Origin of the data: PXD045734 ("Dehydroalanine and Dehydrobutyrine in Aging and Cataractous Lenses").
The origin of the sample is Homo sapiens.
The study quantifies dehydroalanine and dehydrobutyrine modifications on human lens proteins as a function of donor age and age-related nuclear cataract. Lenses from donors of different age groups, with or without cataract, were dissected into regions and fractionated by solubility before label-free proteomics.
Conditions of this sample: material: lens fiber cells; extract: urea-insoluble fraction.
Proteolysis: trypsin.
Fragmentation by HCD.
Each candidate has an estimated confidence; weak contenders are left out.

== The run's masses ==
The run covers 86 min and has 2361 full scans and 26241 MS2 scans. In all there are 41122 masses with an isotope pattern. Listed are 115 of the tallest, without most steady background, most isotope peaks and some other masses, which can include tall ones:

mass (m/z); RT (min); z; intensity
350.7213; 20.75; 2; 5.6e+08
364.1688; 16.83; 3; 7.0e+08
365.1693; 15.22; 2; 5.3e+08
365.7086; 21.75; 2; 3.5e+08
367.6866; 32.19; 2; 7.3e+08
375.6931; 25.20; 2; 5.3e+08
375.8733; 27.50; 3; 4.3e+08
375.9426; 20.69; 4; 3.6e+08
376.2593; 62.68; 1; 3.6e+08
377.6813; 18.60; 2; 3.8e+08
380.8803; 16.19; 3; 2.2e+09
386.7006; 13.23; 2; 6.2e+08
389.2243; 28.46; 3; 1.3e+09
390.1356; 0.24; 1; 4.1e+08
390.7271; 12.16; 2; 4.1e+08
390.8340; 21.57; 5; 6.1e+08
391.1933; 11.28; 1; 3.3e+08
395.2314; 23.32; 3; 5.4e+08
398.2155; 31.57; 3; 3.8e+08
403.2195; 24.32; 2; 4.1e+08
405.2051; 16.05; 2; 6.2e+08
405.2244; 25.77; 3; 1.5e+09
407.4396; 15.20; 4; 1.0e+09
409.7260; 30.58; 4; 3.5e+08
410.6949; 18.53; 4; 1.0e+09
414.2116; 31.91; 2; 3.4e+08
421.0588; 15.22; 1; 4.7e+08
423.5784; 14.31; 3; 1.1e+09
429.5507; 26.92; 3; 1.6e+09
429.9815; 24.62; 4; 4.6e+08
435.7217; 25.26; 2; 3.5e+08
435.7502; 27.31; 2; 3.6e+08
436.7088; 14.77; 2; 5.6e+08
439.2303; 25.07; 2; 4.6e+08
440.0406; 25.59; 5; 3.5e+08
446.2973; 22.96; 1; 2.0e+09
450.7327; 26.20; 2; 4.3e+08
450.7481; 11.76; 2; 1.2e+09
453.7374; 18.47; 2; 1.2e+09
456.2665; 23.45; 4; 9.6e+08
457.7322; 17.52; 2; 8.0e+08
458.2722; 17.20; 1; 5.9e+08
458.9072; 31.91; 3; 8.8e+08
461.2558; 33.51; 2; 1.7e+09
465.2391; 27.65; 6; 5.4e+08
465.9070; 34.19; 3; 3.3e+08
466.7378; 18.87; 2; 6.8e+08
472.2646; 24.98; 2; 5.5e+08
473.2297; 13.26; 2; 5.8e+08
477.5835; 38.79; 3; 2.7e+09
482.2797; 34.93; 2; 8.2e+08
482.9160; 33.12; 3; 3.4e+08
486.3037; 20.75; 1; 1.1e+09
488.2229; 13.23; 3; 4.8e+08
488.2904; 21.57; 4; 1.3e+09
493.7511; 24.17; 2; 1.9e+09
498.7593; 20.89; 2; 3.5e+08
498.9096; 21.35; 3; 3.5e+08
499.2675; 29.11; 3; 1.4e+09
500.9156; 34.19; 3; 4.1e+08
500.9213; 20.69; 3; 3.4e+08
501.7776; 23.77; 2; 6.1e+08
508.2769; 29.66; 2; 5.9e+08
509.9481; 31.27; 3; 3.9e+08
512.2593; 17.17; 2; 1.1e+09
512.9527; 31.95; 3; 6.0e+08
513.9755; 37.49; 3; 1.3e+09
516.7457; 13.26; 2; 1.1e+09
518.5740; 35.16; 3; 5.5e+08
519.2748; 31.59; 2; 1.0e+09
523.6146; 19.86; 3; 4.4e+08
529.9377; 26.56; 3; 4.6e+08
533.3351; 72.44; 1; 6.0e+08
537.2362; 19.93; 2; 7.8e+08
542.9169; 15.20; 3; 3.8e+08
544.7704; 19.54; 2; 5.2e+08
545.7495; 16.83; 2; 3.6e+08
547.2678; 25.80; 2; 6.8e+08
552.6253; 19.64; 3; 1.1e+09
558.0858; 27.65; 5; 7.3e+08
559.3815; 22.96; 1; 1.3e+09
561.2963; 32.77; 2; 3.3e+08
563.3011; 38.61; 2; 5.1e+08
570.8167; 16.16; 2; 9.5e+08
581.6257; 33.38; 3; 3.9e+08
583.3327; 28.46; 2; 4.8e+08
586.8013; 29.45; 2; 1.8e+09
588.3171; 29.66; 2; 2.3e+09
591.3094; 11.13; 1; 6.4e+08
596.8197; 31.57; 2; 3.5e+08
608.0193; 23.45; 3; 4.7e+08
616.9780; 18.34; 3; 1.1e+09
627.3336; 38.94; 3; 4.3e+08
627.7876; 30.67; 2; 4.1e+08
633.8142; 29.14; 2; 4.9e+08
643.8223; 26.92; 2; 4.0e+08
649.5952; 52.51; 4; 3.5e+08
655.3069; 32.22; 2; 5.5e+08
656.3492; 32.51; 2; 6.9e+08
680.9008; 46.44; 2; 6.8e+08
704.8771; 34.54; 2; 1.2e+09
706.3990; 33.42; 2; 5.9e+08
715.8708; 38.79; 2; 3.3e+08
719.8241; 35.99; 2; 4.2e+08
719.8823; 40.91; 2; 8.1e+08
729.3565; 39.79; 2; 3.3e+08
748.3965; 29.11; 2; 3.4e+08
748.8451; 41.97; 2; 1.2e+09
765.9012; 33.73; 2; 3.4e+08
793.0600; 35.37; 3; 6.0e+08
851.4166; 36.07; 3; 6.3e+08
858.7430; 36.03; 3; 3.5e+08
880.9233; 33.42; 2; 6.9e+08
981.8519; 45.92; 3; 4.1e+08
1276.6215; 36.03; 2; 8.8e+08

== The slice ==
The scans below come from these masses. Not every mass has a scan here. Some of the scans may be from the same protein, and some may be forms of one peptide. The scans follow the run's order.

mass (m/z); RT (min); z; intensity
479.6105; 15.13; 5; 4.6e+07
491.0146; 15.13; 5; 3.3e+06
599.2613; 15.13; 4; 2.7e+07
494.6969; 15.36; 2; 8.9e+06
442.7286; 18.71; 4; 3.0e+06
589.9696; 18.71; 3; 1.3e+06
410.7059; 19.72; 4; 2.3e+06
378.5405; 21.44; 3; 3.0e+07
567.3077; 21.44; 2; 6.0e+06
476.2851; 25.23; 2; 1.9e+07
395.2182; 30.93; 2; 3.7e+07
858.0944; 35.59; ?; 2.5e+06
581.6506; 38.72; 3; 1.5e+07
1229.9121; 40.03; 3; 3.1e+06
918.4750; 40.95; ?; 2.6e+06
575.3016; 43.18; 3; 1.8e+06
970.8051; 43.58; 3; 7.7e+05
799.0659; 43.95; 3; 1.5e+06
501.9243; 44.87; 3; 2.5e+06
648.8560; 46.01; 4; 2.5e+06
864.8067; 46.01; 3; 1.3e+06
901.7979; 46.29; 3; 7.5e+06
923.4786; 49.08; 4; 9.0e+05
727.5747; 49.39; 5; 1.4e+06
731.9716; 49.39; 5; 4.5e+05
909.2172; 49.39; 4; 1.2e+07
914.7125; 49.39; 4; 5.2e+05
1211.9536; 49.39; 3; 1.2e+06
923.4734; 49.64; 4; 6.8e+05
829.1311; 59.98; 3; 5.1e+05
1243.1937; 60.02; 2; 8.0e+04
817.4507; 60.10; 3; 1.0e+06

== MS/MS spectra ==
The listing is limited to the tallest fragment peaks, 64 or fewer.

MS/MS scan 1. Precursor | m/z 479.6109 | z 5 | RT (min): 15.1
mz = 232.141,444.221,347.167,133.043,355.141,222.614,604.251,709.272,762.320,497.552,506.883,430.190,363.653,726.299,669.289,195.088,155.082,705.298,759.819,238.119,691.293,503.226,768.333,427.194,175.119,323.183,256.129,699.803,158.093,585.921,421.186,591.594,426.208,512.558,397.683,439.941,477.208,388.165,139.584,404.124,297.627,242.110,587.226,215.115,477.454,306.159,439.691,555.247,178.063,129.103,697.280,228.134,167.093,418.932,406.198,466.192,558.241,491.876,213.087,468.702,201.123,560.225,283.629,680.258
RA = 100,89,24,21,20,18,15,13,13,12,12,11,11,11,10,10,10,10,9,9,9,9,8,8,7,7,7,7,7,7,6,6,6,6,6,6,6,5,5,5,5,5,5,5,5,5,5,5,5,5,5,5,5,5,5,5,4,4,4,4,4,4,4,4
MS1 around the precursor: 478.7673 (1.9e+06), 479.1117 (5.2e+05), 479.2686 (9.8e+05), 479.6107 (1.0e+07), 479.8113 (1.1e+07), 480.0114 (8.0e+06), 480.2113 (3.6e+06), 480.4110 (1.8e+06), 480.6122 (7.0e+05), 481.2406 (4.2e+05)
Top hit: KGHC(+57.02)QDINEC(+57.02)RHPGTC(+57.02)PDGR
Confidence: very strong, 99%
Fragment ions: Imm-C(cam) 133.043, internal PG 155.082, y1-NH3 158.093, internal GH-CO 167.093, y1 175.119, internal GH 195.088, internal PD 213.087, y2-NH3 215.115, y4^2 222.614, internal IN 228.134, y2 232.141, internal PGT-H2O 238.119, b4^2 242.110, internal PGT 256.129, b5-NH3^2 297.627, b3-NH3 306.159, b3 323.183, y3 347.167, b6-NH3^2 355.141, b6^2 363.653, internal C(+57.02)QD 404.124, y8-H2O^2 421.186, y4-H2O 426.208, y4-NH3 427.194, y8^2 430.190, y4 444.221, b4-NH3 466.192, b8-NH3^2 468.702, b12^3 512.558, internal NEC(+57.02)R 560.225, y5-NH3 587.226, y5 604.251, y17^3 691.293, b11^2 699.803, y6 705.298, b6-NH3 709.272, b6 726.299, b12-NH3^2 759.819, y7 762.320, b12^2 768.333

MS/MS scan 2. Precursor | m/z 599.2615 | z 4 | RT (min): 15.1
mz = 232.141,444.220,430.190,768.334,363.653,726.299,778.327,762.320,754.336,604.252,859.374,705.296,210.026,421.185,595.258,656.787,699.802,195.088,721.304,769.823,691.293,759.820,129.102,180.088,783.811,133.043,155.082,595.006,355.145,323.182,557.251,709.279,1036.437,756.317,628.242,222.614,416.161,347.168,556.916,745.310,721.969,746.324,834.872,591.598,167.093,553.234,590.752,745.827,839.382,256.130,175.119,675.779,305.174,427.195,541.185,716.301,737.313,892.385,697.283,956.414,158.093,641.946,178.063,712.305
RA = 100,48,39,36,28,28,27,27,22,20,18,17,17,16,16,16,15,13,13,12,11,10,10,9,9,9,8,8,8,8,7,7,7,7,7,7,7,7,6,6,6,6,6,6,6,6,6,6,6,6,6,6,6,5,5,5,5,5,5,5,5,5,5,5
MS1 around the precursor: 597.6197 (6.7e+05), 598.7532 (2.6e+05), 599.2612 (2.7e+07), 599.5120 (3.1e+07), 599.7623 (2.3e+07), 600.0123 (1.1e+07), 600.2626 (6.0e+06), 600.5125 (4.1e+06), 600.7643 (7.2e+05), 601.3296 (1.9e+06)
The same neutral mass as scan 1, in a different charge state and at about the same time. Recurring here: that scan's y3, y4, y4^2, y5, y6, y7, y8^2 and y17^3.
Top hit: KGHC(+57.02)QDINEC(+57.02)RHPGTC(+57.02)PDGR
Confidence: very strong, 99%
Fragment ions: Imm-C(cam) 133.043, internal PG 155.082, y1-NH3 158.093, internal GH-CO 167.093, y1 175.119, internal GH 195.088, y4^2 222.614, y2 232.141, internal PGT 256.130, b3-H2O 305.174, b3 323.182, y3 347.168, b6^2 363.653, internal PGTC(+57.02) 416.161, y8-H2O^2 421.185, y4-NH3 427.195, y8^2 430.190, y4 444.220, internal HC(+57.02)QD 541.185, y14^3 556.916, y14^3 13C 557.251, prec-NH3^4 595.006, y15^3 595.258, y5 604.252, internal PGTC(+57.02)PD 628.242, y11^2 656.787, y17^3 691.293, b11^2 699.802, y6 705.296, b6-NH3 709.279, y12-H2O^2 712.305, y12^2 721.304, b6 726.299, b12-NH3^2 759.820, y7 762.320, b12^2 768.334, y13-NH3^2 769.823, y13^2 778.327, y14^2 834.872, b7 839.382, y8 859.374, y15^2 892.385, y16^2 956.414, y17^2 1036.437

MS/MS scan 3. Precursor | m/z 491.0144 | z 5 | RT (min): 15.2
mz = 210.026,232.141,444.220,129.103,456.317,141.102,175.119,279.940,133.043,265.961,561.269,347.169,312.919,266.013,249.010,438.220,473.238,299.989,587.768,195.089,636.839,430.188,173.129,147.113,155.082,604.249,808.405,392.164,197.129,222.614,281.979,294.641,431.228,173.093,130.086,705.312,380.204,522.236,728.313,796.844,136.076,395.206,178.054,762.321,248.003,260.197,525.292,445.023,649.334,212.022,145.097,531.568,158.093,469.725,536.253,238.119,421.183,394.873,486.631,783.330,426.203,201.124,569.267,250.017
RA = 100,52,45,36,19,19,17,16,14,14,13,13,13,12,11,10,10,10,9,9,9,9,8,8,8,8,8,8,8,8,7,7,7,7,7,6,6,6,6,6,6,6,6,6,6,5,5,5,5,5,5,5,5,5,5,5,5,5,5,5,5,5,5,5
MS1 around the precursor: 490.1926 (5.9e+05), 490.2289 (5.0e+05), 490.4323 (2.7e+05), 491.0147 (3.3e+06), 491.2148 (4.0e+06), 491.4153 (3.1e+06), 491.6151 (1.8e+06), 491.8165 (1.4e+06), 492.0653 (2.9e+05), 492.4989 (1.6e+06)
Against scan 1, this peptide measures about 57.02 Da heavier. The peaks in common include that scan's y1, y2, y3, y4, y4^2, y5, y7 and y8^2. Shifted by that mass, divided by the ion's charge: scan 1's b3 to 380.204, b6 to 783.330, b6^2 to 392.164, b11^2 to 728.313, b12^2 to 796.844.
Top hit: KGH(+57.02)C(+57.02)QDINEC(+57.02)RHPGTC(+57.02)PDGR
Confidence: weak, 50%
Runners-up: (+57.02)-KGHC(+57.02)QDINEC(+57.02)RHPGTC(+57.02)PDGR - very weak, 20%
The doubt is over which residue is modified.
Fragment ions (best match): Imm-C(cam) 133.043, y1-NH3 158.093, y1 175.119, y4^2 222.614, y2 232.141, y3 347.169, b3 380.204, b6^2 392.164, y8-H2O^2 421.183, y8^2 430.188, y4 444.220, b12^3 531.568, y5 604.249, b11^2 728.313, y7 762.321, b6 783.330, b12^2 796.844

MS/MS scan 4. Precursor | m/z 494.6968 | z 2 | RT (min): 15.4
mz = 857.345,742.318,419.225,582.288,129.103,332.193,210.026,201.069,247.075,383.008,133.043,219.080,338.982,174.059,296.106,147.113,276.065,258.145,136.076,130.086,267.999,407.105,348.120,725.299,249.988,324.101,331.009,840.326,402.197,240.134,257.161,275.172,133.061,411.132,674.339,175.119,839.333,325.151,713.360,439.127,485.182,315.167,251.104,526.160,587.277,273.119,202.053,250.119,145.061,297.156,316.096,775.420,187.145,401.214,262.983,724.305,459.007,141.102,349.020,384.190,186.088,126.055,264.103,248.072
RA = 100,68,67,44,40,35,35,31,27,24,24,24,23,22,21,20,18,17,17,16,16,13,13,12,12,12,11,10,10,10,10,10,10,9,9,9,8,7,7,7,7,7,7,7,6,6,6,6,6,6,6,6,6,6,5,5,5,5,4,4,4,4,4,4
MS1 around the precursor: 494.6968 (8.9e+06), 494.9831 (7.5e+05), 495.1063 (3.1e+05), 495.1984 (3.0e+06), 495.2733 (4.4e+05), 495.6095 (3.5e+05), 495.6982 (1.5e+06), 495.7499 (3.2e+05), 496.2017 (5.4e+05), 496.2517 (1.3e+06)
Top hit: MDC(+57.02)YSGQK
Confidence: very strong, 99%
Fragment ions: y1-H2O 129.103, y1-NH3 130.086, Imm-C(cam) 133.043, Imm-Y 136.076, internal SG 145.061, y1 147.113, internal GQ 186.088, a2 219.080, b2 247.075, internal DC(+57.02)-CO 248.072, internal YS 251.104, y2-H2O 257.161, y2-NH3 258.145, internal SGQ 273.119, y2 275.172, internal DC(+57.02) 276.065, internal C(+57.02)Y-CO 296.106, y3-NH3 315.167, internal C(+57.02)Y 324.101, y3 332.193, y4-H2O 401.214, y4-NH3 402.197, b3 407.105, internal C(+57.02)YS 411.132, y4 419.225, internal DC(+57.02)Y 439.127, internal DC(+57.02)YS 526.160, y5 582.288, y6-H2O 724.305, y6-NH3 725.299, y6 742.318, y7-H2O 839.333, y7-NH3 840.326, y7 857.345

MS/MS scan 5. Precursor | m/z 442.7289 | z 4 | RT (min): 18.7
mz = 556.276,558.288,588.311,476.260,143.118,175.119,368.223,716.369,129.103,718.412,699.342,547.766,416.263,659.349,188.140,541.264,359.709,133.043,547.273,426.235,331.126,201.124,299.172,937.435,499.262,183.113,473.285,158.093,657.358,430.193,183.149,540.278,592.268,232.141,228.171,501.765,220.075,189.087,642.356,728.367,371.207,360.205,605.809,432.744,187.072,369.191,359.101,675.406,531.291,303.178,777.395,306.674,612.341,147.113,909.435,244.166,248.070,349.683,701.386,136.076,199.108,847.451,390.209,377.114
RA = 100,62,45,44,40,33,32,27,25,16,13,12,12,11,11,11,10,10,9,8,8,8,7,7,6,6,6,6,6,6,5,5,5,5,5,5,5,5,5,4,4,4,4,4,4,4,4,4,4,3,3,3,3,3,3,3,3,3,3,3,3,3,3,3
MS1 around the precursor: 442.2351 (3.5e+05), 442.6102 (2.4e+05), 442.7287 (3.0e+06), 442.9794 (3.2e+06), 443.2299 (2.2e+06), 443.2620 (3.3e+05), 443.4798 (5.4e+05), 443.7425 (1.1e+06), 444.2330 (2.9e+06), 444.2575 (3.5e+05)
Top hit: KVTNDVC(+57.02)SEPLRGHR
Confidence: very strong, 99%
Fragment ions: Imm-C(cam) 133.043, y1-NH3 158.093, y1 175.119, internal VT-H2O 183.113, internal VT 201.124, internal C(+57.02)S-CO 220.075, b2 228.171, internal C(+57.02)S 248.070, internal TND 331.126, internal C(+57.02)SE-H2O 359.101, y6-NH3^2 359.709, y6^2 368.223, internal C(+57.02)SE 377.114, b4-NH3 426.235, internal VTND 430.193, y7^2 432.744, y8^2 476.260, b5-H2O 540.278, b5-NH3 541.264, y14^3 547.273, y9-NH3^2 547.766, y9^2 556.276, b5 558.288, y10^2 605.809, b6 657.358, y6-NH3 718.412, y7-NH3 847.451

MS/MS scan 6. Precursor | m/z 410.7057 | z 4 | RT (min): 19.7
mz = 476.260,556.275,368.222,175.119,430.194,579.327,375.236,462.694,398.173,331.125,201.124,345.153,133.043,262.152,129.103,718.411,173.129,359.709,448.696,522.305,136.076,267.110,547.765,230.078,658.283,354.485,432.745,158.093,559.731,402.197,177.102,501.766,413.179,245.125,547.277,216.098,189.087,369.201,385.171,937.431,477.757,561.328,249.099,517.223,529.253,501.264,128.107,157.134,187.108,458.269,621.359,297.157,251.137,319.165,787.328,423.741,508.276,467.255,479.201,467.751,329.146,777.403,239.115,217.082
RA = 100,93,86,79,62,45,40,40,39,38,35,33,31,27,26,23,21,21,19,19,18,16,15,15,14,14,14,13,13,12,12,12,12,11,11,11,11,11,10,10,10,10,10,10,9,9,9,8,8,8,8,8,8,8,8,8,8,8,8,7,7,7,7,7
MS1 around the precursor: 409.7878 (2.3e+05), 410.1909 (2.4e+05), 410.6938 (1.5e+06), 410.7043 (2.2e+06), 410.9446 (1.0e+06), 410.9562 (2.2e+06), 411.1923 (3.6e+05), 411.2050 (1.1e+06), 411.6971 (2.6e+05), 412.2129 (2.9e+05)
Relative to scan 5, this peptide measures about 128.09 Da lighter. The peaks in common include that scan's y1, y6^2, y7^2, y8^2 and y9^2. Moved by the same mass: scan 5's b5 to 430.194 (b4 here).
Top hit: VTNDVC(+57.02)SEPLRGHR
Confidence: very strong, 99%
Fragment ions: Imm-C(cam) 133.043, y1-NH3 158.093, a2 173.129, y1 175.119, internal SE-CO 189.087, b2 201.124, internal TN 216.098, internal SE 217.082, internal ND 230.078, b3-H2O 297.157, internal NDV 329.146, internal TND 331.125, y6-NH3^2 359.709, y6^2 368.222, y3 369.201, a4 402.197, y7-H2O^2 423.741, b4 430.194, y7^2 432.745, y8-H2O^2 467.255, y8-NH3^2 467.751, y8^2 476.260, y4-NH3 508.276, y9-NH3^2 547.765, y9^2 556.275, internal PLRGH 561.328, y5-NH3 621.359, y6-NH3 718.411

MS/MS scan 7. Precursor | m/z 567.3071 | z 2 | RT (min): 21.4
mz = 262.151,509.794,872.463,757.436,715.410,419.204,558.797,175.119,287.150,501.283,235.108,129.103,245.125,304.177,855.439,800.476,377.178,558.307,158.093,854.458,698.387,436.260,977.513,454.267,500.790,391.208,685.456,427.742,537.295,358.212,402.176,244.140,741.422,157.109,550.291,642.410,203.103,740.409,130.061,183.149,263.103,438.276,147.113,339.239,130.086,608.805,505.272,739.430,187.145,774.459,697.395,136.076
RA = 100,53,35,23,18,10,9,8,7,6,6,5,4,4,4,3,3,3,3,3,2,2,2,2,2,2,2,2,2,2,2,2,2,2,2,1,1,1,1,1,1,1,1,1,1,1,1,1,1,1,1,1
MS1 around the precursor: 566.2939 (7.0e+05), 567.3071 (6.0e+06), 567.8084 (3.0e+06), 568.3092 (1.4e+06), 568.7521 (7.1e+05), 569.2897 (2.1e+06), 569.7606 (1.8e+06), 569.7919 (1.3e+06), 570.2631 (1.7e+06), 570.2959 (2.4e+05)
Top hit: DFRPLKDSR
Confidence: very strong, 99%
Fragment ions: y1-H2O 157.109, y1-NH3 158.093, y1 175.119, a2 235.108, y2-H2O 244.140, y2-NH3 245.125, y2 262.151, b2 263.103, internal FR 304.177, internal PLK 339.239, y6^2 358.212, y3 377.178, a3 391.208, b3-NH3 402.176, b3 419.204, y7-NH3^2 427.742, y7^2 436.260, internal PLKD 454.267, y8-H2O^2 500.790, y8-NH3^2 501.283, y4 505.272, y8^2 509.794, prec-H2O^2 558.307, prec-NH3^2 558.797, y6-H2O 697.395, y6-NH3 698.387, y6 715.410, b6-H2O 739.430, b6-NH3 740.409, b6 757.436, b7-H2O 854.458, b7-NH3 855.439, b7 872.463

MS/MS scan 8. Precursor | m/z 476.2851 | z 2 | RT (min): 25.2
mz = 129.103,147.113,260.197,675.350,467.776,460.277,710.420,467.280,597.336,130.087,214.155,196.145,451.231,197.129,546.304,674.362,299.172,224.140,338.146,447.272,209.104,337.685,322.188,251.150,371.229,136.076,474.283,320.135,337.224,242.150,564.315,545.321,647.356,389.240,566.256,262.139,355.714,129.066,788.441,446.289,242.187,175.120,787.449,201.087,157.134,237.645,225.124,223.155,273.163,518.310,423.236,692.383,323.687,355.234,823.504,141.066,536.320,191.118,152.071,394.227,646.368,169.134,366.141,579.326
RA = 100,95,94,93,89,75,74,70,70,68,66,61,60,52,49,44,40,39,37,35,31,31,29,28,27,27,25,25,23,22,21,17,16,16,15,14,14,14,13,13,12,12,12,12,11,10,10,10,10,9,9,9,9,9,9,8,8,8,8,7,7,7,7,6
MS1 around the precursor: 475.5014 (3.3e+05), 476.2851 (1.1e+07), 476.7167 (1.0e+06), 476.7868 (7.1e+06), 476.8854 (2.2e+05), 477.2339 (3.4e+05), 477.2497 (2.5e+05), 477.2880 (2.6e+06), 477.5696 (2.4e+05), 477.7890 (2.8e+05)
Top hit: LQLEAIHK
Confidence: weak, 50%
Runners-up: (+57.02)-ALLEAHLK - very weak, 10%
Fragment ions (best match): y1-H2O 129.103, y1-NH3 130.087, y1 147.113, a2 214.155, b2-H2O 224.140, b2-NH3 225.124, b2 242.150, y5^2 299.172, internal AIH 322.188, b3-H2O 337.224, b3 355.234, y6^2 355.714, b7-H2O^2 394.227, internal EAIH 451.231, prec-H2O^2 467.280, prec-NH3^2 467.776, y5-H2O 579.326, y5 597.336, y6 710.420, b7-H2O 787.449

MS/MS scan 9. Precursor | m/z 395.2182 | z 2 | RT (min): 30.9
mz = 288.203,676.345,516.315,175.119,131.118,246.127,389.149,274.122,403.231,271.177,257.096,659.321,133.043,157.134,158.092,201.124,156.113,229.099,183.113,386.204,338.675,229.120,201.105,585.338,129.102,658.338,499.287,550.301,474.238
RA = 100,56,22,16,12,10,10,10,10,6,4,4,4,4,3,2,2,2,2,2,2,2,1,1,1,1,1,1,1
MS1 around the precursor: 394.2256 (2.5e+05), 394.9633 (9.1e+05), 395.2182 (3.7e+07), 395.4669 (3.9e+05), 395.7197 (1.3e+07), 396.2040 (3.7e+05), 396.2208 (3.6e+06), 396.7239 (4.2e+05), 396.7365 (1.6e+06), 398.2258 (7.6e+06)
Top hit: MAALDLR
Confidence: very strong, 98%
Fragment ions: y1-NH3 158.092, y1 175.119, internal LD-CO 201.124, internal LD 229.120, a3 246.127, y2-NH3 271.177, b3 274.122, y2 288.203, y3-NH3 386.204, y3 403.231, y4-NH3 499.287, y4 516.315

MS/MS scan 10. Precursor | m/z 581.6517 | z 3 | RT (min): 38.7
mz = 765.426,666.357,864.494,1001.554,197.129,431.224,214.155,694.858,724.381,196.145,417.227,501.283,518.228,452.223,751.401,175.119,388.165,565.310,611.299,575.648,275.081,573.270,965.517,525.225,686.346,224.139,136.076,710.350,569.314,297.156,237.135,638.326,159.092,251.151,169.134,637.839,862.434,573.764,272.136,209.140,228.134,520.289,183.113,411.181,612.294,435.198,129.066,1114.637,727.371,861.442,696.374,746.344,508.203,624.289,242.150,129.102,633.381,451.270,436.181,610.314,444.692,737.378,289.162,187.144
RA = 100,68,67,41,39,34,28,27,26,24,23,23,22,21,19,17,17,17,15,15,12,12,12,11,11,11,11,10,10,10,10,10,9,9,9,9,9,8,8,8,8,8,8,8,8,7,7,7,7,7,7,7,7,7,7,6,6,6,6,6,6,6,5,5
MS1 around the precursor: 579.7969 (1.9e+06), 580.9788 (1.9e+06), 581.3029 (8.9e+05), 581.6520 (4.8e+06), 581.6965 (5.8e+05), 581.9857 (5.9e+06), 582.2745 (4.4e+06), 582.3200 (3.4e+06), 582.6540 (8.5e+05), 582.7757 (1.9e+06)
Top hit: QLLNC(+57.02)LHVVTLYNR
Confidence: very strong, 99%
Fragment ions: Imm-Y 136.076, y1 175.119, internal HV-CO 209.140, a2 214.155, b2-H2O 224.139, internal LN 228.134, internal HV 237.135, b2 242.150, internal LH 251.151, y2-NH3 272.136, internal NC(+57.02) 275.081, y2 289.162, internal LNC(+57.02) 388.165, internal C(+57.02)LH 411.181, b7-H2O^2 431.224, y3-NH3 435.198, b4-H2O 451.270, y3 452.223, y8^2 501.283, internal NC(+57.02)LH 525.225, y4 565.310, prec-H2O^3 575.648, b5-H2O 611.299, y10^2 637.839, y5 666.357, y11-NH3^2 686.346, y11^2 694.858, b6-H2O 724.381, y12^2 751.401, y6 765.426, b7-H2O 861.442, y7 864.494, y8 1001.554, y9 1114.637

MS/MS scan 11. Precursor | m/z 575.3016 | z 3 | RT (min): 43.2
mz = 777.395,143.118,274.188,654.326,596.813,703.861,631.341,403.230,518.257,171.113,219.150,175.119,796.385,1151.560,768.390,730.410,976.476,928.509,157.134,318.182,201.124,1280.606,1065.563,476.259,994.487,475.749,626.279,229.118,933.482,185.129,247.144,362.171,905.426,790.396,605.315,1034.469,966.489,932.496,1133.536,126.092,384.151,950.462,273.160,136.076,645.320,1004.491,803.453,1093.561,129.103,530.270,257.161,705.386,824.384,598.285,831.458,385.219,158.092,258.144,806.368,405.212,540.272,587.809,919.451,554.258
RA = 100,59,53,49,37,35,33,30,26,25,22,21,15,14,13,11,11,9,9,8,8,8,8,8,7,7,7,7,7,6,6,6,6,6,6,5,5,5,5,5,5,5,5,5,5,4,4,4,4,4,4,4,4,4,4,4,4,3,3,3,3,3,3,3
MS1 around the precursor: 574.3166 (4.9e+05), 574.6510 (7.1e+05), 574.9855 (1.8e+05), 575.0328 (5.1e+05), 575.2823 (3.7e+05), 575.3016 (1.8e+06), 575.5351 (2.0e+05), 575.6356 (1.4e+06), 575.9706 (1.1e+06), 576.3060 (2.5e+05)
Top hit: AVFVDLEPTVIDEVR, carrying a sodium ion in place of a proton (+21.982 Da) at an undetermined site
Confidence: strong, 90%
Fragment ions: a2 143.118, y1-NH3 158.092, b2 171.113, y1 175.119, internal TV 201.124, internal VF-CO 219.150, internal ID 229.118, internal VF 247.144, y2-NH3 257.161, y2 274.188, b3 318.182, internal FVD(+21.98) 384.151, y3-H2O 385.219, y3 403.230, y4 518.257, b5 554.258, y5 631.341, y11-H2O^2 645.320, y11^2 654.326, y12^2 703.861, y6 730.410, y13-H2O^2 768.390, y13^2 777.395, b7 796.385, y7 831.458, y8 928.509, a9 966.489, b9-H2O 976.476, b9 994.487, a10 1065.563, b10 1093.561

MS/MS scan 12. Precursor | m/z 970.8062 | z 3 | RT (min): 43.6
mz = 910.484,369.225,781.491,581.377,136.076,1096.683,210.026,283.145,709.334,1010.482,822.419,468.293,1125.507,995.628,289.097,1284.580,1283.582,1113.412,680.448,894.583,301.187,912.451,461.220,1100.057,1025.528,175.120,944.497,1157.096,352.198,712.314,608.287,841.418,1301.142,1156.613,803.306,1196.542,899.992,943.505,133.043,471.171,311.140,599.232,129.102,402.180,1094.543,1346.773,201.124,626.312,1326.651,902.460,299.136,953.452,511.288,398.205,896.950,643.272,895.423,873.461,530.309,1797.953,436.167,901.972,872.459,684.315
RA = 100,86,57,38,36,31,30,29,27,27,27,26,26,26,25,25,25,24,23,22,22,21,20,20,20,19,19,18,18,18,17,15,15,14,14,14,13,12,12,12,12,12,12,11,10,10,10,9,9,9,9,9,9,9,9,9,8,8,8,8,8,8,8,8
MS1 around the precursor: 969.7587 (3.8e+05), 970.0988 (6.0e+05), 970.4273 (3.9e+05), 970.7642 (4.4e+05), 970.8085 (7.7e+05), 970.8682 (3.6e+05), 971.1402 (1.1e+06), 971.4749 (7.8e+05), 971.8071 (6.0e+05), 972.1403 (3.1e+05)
Top hit: YFC(+57.02)QLYTDPPQESYTTITVLVPPR plus a sodium ion in place of a proton (+21.982 Da), site not determined
Confidence: strong, 90%
Fragment ions: Imm-C(cam) 133.043, Imm-Y 136.076, y1 175.120, internal TV 201.124, a2 283.145, internal C(+57.02)Q 289.097, b2 311.140, y3-NH3 352.198, y3 369.225, internal C(+57.02)QL 402.180, internal FC(+57.02)Q 436.167, y4 468.293, b3 471.171, y5 581.377, b4 599.232, y6 680.448, a5 684.315, b5 712.314, y7 781.491, y8 894.583, y9 995.628, y10 1096.683, y19^2 1100.057, y20^2 1156.613, y12 1346.773, y16 1797.953

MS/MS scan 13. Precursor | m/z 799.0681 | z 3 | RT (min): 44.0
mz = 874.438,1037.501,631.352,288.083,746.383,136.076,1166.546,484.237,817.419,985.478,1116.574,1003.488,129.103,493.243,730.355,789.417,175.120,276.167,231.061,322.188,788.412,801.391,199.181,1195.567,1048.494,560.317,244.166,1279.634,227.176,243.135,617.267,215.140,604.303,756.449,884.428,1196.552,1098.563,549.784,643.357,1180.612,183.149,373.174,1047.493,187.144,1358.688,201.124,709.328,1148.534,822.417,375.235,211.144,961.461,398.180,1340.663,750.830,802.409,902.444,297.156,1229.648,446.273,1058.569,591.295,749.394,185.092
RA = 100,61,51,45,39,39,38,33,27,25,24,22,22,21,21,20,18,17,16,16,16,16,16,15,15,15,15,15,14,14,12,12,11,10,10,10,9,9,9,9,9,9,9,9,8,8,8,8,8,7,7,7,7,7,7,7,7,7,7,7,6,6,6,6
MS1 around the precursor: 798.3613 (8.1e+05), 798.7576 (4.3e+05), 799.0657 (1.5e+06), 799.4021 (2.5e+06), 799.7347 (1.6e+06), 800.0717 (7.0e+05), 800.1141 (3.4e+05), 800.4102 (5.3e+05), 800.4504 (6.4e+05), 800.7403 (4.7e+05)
Top hit: KNQMDIATTLLEYGADANAVTR
Confidence: very strong, 99%
Fragment ions: Imm-Y 136.076, y1 175.120, internal TL-CO 187.144, internal LL-CO 199.181, internal VT 201.124, internal TL 215.140, internal LL 227.176, internal LE 243.135, y2 276.167, y3 375.235, y4 446.273, b4-H2O 484.237, b9-H2O^2 493.243, b10-H2O^2 549.784, y5 560.317, b5 617.267, y6 631.352, b6 730.355, y7 746.383, b7 801.391, y8 817.419, y9 874.438, b8-H2O 884.428, b8 902.444, b9-H2O 985.478, b9 1003.488, y10 1037.501, b10-H2O 1098.563, b10 1116.574, y11-H2O 1148.534, y11 1166.546, b11 1229.648, y12 1279.634, b12 1358.688

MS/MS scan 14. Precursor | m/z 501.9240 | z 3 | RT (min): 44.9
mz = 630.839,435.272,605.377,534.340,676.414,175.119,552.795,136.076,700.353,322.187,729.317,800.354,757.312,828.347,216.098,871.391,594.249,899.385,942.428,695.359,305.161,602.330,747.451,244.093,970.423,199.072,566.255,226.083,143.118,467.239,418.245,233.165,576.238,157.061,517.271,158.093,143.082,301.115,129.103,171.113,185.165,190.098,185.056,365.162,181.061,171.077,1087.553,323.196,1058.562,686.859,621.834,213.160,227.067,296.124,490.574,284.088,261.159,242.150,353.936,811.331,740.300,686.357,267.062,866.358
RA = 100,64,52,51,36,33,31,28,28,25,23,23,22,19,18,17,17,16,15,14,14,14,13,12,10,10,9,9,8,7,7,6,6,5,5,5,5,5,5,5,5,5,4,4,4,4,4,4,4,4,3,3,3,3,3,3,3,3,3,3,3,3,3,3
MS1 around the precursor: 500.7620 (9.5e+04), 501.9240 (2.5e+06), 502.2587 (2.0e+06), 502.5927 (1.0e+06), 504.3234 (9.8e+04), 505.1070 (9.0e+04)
Top hit: unknown

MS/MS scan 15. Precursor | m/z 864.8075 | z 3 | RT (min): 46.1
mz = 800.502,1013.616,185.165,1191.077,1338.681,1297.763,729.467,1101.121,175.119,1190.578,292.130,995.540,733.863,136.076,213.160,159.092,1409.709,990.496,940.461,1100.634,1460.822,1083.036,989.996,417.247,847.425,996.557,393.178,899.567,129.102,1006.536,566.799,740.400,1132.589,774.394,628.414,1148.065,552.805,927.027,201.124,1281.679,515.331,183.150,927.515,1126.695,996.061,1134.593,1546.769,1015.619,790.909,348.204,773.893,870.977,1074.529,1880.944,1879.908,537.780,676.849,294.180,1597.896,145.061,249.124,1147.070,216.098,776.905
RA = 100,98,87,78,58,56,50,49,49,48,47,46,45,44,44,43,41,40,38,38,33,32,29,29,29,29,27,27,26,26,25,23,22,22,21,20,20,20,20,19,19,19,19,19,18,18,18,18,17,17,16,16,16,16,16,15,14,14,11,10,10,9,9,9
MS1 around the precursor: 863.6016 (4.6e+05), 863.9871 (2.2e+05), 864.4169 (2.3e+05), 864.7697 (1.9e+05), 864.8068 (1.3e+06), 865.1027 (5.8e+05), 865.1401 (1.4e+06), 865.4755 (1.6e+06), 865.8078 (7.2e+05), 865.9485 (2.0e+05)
Top hit: SGFTPLHIAAHYGNINVATLLLNR
Confidence: very strong, 99%
Fragment ions: Imm-Y 136.076, b2 145.061, y1 175.119, internal FT 249.124, b3 292.130, internal PLH 348.204, b4 393.178, y4 515.331, b11^2 566.799, y5 628.414, b13^2 676.849, y6 729.467, b14^2 733.863, y7 800.502, b16^2 847.425, y8 899.567, y17^2 927.027, b10 995.540, y9 1013.616, y20^2 1100.634, y10 1126.695, b11 1132.589, y12 1297.763, y13 1460.822, y14 1597.896

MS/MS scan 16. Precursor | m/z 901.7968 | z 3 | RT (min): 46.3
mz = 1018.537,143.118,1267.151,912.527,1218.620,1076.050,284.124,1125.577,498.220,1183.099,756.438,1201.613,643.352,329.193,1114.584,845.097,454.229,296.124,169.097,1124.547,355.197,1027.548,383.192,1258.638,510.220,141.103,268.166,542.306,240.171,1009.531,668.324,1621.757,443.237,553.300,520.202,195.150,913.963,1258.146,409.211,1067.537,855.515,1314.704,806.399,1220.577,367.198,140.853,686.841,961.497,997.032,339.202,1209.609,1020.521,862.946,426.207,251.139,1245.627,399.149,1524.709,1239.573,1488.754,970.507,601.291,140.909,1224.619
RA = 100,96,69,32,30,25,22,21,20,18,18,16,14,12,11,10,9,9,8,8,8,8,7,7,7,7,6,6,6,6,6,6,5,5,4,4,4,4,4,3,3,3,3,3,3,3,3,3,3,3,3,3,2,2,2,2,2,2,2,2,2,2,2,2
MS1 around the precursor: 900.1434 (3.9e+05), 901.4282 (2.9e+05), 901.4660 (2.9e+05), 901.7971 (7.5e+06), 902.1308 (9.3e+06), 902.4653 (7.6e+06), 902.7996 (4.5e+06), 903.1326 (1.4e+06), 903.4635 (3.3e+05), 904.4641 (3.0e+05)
Top hit: no confident match

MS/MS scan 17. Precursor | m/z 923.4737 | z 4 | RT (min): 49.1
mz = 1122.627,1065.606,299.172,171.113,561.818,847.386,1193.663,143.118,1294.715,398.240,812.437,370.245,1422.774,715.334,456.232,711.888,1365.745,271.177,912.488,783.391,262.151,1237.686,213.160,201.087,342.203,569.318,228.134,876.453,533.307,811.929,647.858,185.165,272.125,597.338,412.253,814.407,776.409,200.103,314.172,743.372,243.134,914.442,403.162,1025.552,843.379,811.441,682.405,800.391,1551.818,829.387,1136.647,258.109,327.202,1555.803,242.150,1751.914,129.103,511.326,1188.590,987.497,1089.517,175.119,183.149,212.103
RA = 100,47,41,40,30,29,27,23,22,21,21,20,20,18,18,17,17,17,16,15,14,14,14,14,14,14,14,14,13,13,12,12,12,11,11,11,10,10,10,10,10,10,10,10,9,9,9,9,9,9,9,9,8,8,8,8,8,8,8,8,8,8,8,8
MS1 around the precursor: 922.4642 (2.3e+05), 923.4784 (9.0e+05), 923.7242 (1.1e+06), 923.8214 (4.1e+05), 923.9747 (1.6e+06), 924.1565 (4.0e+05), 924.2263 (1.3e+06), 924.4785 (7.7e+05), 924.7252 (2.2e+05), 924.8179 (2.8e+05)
Top hit: VAAGVLC(+57.02)ELAQDKEAAEAIEAEGATAPLTELLH(+57.02)SR
Confidence: strong, 90%
Fragment ions: a2 143.118, b2 171.113, y1 175.119, internal VL-CO 185.165, internal AQ 200.103, internal EA 201.087, internal VL 213.160, y5^3 228.134, b3 242.150, internal EL 243.134, internal AEG 258.109, y2 262.151, a4 271.177, internal EAA 272.125, b4 299.172, internal ELA 314.172, a5 370.245, b5 398.240, internal LC(+57.02)E 403.162, y3 456.232, b6 511.326, y9^2 561.818, y4 569.318, y10^2 597.338, y11^2 647.858, y5 682.405, y13^2 711.888, y14^2 776.409, b8 800.391, y6 811.441, y15^2 811.929, y15^2 13C 812.437, y16^2 876.453, y7 912.488, y9 1122.627, y10 1193.663, y11 1294.715, y12 1365.745, y13 1422.774, y14 1551.818, y16 1751.914

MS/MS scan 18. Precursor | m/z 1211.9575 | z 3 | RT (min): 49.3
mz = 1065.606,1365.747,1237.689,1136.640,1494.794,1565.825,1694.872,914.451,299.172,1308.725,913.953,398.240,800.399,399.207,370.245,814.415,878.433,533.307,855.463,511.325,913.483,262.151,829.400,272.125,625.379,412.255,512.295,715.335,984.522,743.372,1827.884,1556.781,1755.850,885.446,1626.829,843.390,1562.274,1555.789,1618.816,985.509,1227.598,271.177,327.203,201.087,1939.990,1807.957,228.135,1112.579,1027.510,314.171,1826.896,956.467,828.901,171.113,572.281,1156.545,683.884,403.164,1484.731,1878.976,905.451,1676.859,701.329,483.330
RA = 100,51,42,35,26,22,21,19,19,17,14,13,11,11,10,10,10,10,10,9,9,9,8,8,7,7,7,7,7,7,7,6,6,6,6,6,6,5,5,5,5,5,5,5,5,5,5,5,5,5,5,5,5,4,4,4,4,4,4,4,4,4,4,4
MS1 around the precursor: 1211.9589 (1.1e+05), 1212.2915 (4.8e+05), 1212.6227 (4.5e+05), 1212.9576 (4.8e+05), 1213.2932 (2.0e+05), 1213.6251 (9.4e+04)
Compared with scan 17, the neutral mass is about 57.02 Da lighter. The peaks in common include scan 17's b2, b4, b5, b6, b8 and y2. Moved by the same mass: scan 17's y3 to 399.207, y4 to 512.295, y5 to 625.379, y7 to 855.463, y9 to 1065.606.
Top hit: VAAGVLC(+57.02)ELAQDKEAAEAIEAEGATAPLTELLHSR
Confidence: very strong, 99%
Fragment ions: b2 171.113, internal EA 201.087, internal AGV 228.135, y2 262.151, a4 271.177, internal EAA 272.125, b4 299.172, internal ELA 314.171, a5 370.245, b5 398.240, y3 399.207, internal LC(+57.02)E 403.164, a6 483.330, b6 511.325, y4 512.295, y9^2 533.307, y5 625.379, b8 800.399, y7 855.463, b17^2 878.433, b9 913.483, b18^2 913.953, b18^2 13C 914.451, b10 984.522, y9 1065.606, b11 1112.579, y10 1136.640, b12 1227.598, y11 1237.689, y12 1308.725, y13 1365.747, b14 1484.731, y14 1494.794, b15 1555.789, b15 13C 1556.781, y29^2 1562.274, y15 1565.825, y30^2 1618.816, b16 1626.829, y16-H2O 1676.859, y16 1694.872, b17 1755.850, y17 1807.957, b18 1826.896, y18 1878.976, b19 1939.990

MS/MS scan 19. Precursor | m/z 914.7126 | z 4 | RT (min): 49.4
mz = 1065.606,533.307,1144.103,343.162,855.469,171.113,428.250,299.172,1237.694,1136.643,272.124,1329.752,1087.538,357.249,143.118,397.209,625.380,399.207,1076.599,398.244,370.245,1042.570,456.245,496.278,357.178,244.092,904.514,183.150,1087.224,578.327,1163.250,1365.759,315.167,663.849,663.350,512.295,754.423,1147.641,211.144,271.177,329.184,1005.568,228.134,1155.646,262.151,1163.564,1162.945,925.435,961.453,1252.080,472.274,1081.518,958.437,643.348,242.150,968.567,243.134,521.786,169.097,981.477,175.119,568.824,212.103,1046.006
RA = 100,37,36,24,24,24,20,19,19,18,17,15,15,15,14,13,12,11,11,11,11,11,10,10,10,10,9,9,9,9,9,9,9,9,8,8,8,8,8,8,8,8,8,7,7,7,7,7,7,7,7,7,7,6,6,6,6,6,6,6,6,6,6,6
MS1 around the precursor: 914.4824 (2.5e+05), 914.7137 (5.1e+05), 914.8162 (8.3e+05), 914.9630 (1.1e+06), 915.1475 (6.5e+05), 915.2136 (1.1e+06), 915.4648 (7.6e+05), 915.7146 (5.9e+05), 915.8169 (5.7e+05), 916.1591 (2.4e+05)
Relative to scan 18, the neutral mass is about 21.97 Da heavier. Shared peaks include scan 18's y4, y5, y7, y9, y9^2, y10, y11 and y13.
Top hit: VAAGVLC(+57.02)ELAQDKEAAEAIEAEGATAPLTELLHSR and a sodium ion in place of a proton (+21.982 Da), position not fixed by the fragments
Confidence: strong, 90%
Fragment ions: a2 143.118, internal AP 169.097, b2 171.113, y1 175.119, internal PL-CO 183.150, internal PL 211.144, internal AGV 228.134, b3 242.150, internal EL 243.134, internal QD 244.092, y2 262.151, a4 271.177, internal EAA 272.124, b4 299.172, internal KEA 329.184, a5 370.245, b5 398.244, y3 399.207, y4 512.295, y9^2 533.307, y10^2 568.824, y5 625.380, y6 754.423, y7 855.469, b19^2 981.477, b20^2 1046.006, y9 1065.606, b21^2 1081.518, y10 1136.643, y11 1237.694, b25-NH3^2 1252.080, y13 1365.759

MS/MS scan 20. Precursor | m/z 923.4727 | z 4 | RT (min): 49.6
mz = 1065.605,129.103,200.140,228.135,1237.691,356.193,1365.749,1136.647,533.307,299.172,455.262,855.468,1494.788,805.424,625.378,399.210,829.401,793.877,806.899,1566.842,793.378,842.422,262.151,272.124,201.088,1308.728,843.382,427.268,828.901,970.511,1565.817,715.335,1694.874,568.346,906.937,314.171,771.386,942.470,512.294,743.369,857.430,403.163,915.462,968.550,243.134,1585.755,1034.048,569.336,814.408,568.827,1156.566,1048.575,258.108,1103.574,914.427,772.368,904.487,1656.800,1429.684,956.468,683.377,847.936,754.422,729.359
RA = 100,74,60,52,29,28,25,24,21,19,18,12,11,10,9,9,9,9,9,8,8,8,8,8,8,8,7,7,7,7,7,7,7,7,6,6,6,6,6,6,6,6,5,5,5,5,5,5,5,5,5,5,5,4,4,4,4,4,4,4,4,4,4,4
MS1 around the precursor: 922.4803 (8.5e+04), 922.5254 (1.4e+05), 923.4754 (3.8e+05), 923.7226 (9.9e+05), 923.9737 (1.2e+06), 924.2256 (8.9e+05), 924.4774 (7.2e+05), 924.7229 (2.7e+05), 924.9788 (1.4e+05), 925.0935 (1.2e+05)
Relative to scan 18, this peptide measures about 57.01 Da heavier. Recurring here: that scan's y9^2, y10, y11, y12, y13, y14, y15 and y16. Moved by the same mass, divided by the ion's charge: scan 18's b5 to 455.262, b6 to 568.346, b9 to 970.511, b17^2 to 906.937, b18^2 to 942.470.
Top hit: (+57.02)-VAAGVLC(+57.02)ELAQDKEAAEAIEAEGATAPLTELLHSR
Confidence: moderate, 75%
Fragment ions: a1 129.103, a2 200.140, internal EA 201.088, b2 228.135, internal EL 243.134, internal AEG 258.108, y2 262.151, internal EAA 272.124, b3 299.172, internal ELA 314.171, b4 356.193, y3 399.210, internal LC(+57.02)E 403.163, a5 427.268, b5 455.262, y4 512.294, y9^2 533.307, b6 568.346, y10^2 568.827, y5 625.378, y13^2 683.377, y6 754.422, b14^2 771.386, b15^2 806.899, b16^2 842.422, y16^2 847.936, y7 855.468, y17^2 904.487, b17^2 906.937, b18^2 942.470, y8 968.550, b9 970.511, y9-NH3 1048.575, y9 1065.605, y10 1136.647, y11 1237.691, y12 1308.728, y13 1365.749, y14 1494.788, y15 1565.817, y16 1694.874

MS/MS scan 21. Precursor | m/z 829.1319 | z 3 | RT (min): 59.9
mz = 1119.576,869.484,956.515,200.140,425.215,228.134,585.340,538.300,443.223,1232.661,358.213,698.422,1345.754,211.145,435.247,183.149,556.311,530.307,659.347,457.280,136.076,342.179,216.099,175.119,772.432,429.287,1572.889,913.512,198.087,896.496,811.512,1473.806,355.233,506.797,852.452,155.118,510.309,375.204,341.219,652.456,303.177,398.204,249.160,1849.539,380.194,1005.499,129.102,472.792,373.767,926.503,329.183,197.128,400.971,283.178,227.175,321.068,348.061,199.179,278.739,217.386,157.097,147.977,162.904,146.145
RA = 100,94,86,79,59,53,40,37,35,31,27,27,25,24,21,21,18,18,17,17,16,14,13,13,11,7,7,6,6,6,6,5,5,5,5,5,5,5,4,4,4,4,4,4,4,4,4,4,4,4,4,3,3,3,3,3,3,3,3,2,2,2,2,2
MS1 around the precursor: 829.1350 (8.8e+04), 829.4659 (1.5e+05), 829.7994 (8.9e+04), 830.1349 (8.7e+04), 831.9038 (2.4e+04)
Top hit: (+57.02)-GLNTIPLFVQLLYSPIENIQR
Confidence: moderate, 75%
Fragment ions: Imm-Y 136.076, y1 175.119, internal IP-CO 183.149, internal NT-H2O 198.087, internal LL-CO 199.179, a2 200.140, internal IP 211.145, internal NT 216.099, internal LL 227.175, b2 228.134, y2 303.177, internal LNT 329.183, internal VQL 341.219, b3 342.179, internal QLL 355.233, internal PLF 358.213, internal FVQ 375.204, b4-H2O 425.215, y7^2 435.247, b4 443.223, internal PLFV 457.280, y4 530.307, b5-H2O 538.300, b5 556.311, internal PLFVQ 585.340, y5 659.347, internal PLFVQL 698.422, y6 772.432, y7-NH3 852.452, y7 869.484, b8-NH3 896.496, b8 913.512, y8 956.515, y9 1119.576, y10 1232.661, y11 1345.754, y12 1473.806, y13 1572.889

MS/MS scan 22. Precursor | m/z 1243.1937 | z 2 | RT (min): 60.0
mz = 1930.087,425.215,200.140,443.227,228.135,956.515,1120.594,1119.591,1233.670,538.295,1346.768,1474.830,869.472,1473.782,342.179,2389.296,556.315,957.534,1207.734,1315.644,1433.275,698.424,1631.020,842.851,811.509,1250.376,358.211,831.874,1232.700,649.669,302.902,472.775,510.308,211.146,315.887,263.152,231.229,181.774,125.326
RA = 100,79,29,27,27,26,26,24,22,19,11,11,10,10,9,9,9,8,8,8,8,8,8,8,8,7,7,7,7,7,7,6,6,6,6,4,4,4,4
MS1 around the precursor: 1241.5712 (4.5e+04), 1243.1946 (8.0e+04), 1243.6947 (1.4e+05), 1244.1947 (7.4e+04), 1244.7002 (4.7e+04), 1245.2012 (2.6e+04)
Top hit: (+57.02)-GLNTIPLFVQLLYSPIENIQR
Confidence: weak, 40%
Fragment ions: a2 200.140, internal IP 211.146, b2 228.135, b3 342.179, internal PLF 358.211, b4-H2O 425.215, b4 443.227, b5-H2O 538.295, b5 556.315, internal PLFVQL 698.424, y7 869.472, y8 956.515, y9 1119.591, y9 13C 1120.594, y12 1473.782, y16 1930.087

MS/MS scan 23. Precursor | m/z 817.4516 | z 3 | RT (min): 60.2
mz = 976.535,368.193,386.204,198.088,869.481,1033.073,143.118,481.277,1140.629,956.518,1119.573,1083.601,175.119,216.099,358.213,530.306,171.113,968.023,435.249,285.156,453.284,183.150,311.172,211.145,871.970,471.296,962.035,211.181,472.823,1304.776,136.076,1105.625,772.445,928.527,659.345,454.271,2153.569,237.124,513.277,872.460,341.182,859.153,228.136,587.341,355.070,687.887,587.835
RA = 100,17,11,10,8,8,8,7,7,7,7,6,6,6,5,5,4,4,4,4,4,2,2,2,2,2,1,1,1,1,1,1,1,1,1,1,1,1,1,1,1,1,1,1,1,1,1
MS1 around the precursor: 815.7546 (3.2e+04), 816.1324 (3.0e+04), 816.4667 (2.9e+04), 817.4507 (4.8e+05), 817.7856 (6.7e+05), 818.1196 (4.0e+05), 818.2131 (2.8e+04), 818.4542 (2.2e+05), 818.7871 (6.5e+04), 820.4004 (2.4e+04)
Top hit: not identified

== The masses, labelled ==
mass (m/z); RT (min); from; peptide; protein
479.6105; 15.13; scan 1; KGHC(+57.02)QDINEC(+57.02)RHPGTC(+57.02)PDGR; LTBP2
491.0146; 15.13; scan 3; KGH(+57.02)C(+57.02)QDINEC(+57.02)RHPGTC(+57.02)PDGR (uncertain); LTBP2, if the peptide is right
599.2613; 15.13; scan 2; KGHC(+57.02)QDINEC(+57.02)RHPGTC(+57.02)PDGR; LTBP2
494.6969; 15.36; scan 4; MDC(+57.02)YSGQK; LTBP2
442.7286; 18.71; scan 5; KVTNDVC(+57.02)SEPLRGHR; LTBP2
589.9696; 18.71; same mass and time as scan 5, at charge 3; KVTNDVC(+57.02)SEPLRGHR; LTBP2
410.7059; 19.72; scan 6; VTNDVC(+57.02)SEPLRGHR; LTBP2
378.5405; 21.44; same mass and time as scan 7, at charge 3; DFRPLKDSR; CADM1
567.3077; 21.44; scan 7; DFRPLKDSR; CADM1
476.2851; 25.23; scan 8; LQLEAIHK (uncertain); -
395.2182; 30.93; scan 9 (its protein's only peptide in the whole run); MAALDLR; VMA22 (rests on one peptide)
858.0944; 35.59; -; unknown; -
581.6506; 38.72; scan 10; QLLNC(+57.02)LHVVTLYNR; PYGB
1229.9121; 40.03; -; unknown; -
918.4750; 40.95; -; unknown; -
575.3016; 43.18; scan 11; AVFVDLEPTVIDEVR, carrying a sodium ion in place of a proton (+21.982 Da) at an undetermined site; TUBA1A (or a close relative)
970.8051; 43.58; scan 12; YFC(+57.02)QLYTDPPQESYTTITVLVPPR plus a sodium ion in place of a proton (+21.982 Da), site not determined; CADM1
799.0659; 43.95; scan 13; KNQMDIATTLLEYGADANAVTR; ANK3
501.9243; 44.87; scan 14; unknown; -
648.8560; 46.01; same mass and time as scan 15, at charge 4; SGFTPLHIAAHYGNINVATLLLNR; ANK3
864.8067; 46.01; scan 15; SGFTPLHIAAHYGNINVATLLLNR; ANK3
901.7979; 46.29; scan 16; unknown; -
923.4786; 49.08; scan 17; VAAGVLC(+57.02)ELAQDKEAAEAIEAEGATAPLTELLH(+57.02)SR; CTNNB1
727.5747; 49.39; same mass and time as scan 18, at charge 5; VAAGVLC(+57.02)ELAQDKEAAEAIEAEGATAPLTELLHSR; CTNNB1
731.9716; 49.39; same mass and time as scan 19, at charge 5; VAAGVLC(+57.02)ELAQDKEAAEAIEAEGATAPLTELLHSR + a sodium ion in place of a proton (+21.982 Da) (site open); CTNNB1
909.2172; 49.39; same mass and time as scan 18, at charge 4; VAAGVLC(+57.02)ELAQDKEAAEAIEAEGATAPLTELLHSR; CTNNB1
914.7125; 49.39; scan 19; VAAGVLC(+57.02)ELAQDKEAAEAIEAEGATAPLTELLHSR, carrying a sodium ion in place of a proton (+21.982 Da) at an undetermined site; CTNNB1
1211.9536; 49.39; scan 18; VAAGVLC(+57.02)ELAQDKEAAEAIEAEGATAPLTELLHSR; CTNNB1
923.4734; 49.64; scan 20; (+57.02)-VAAGVLC(+57.02)ELAQDKEAAEAIEAEGATAPLTELLHSR (uncertain); CTNNB1, if the peptide is right
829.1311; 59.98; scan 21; (+57.02)-GLNTIPLFVQLLYSPIENIQR (uncertain); CTNNB1, if the peptide is right
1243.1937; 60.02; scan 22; (+57.02)-GLNTIPLFVQLLYSPIENIQR (only a guess); CTNNB1, if the peptide is right
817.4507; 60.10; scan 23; unknown; -

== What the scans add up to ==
- Scans 1, 2, 4, 5 and 6: 4 peptides of Latent-transforming growth factor beta-binding protein 2 (LTBP2, Q14767). These scans cover residues 965-984, 1411-1418 and 1589-1603 of its 1821 residues. Scan 3 may belong here too.
- Scans 7 and 12: 2 peptides of Cell adhesion molecule 1 (CADM1, Q9BY67). These scans cover residues 88-96 and 122-145 of its 442 residues.
- Scans 13 and 15: 2 peptides of Ankyrin-3 (ANK3, Q12955). These scans cover residues 234-257 and 641-662 of its 4377 residues.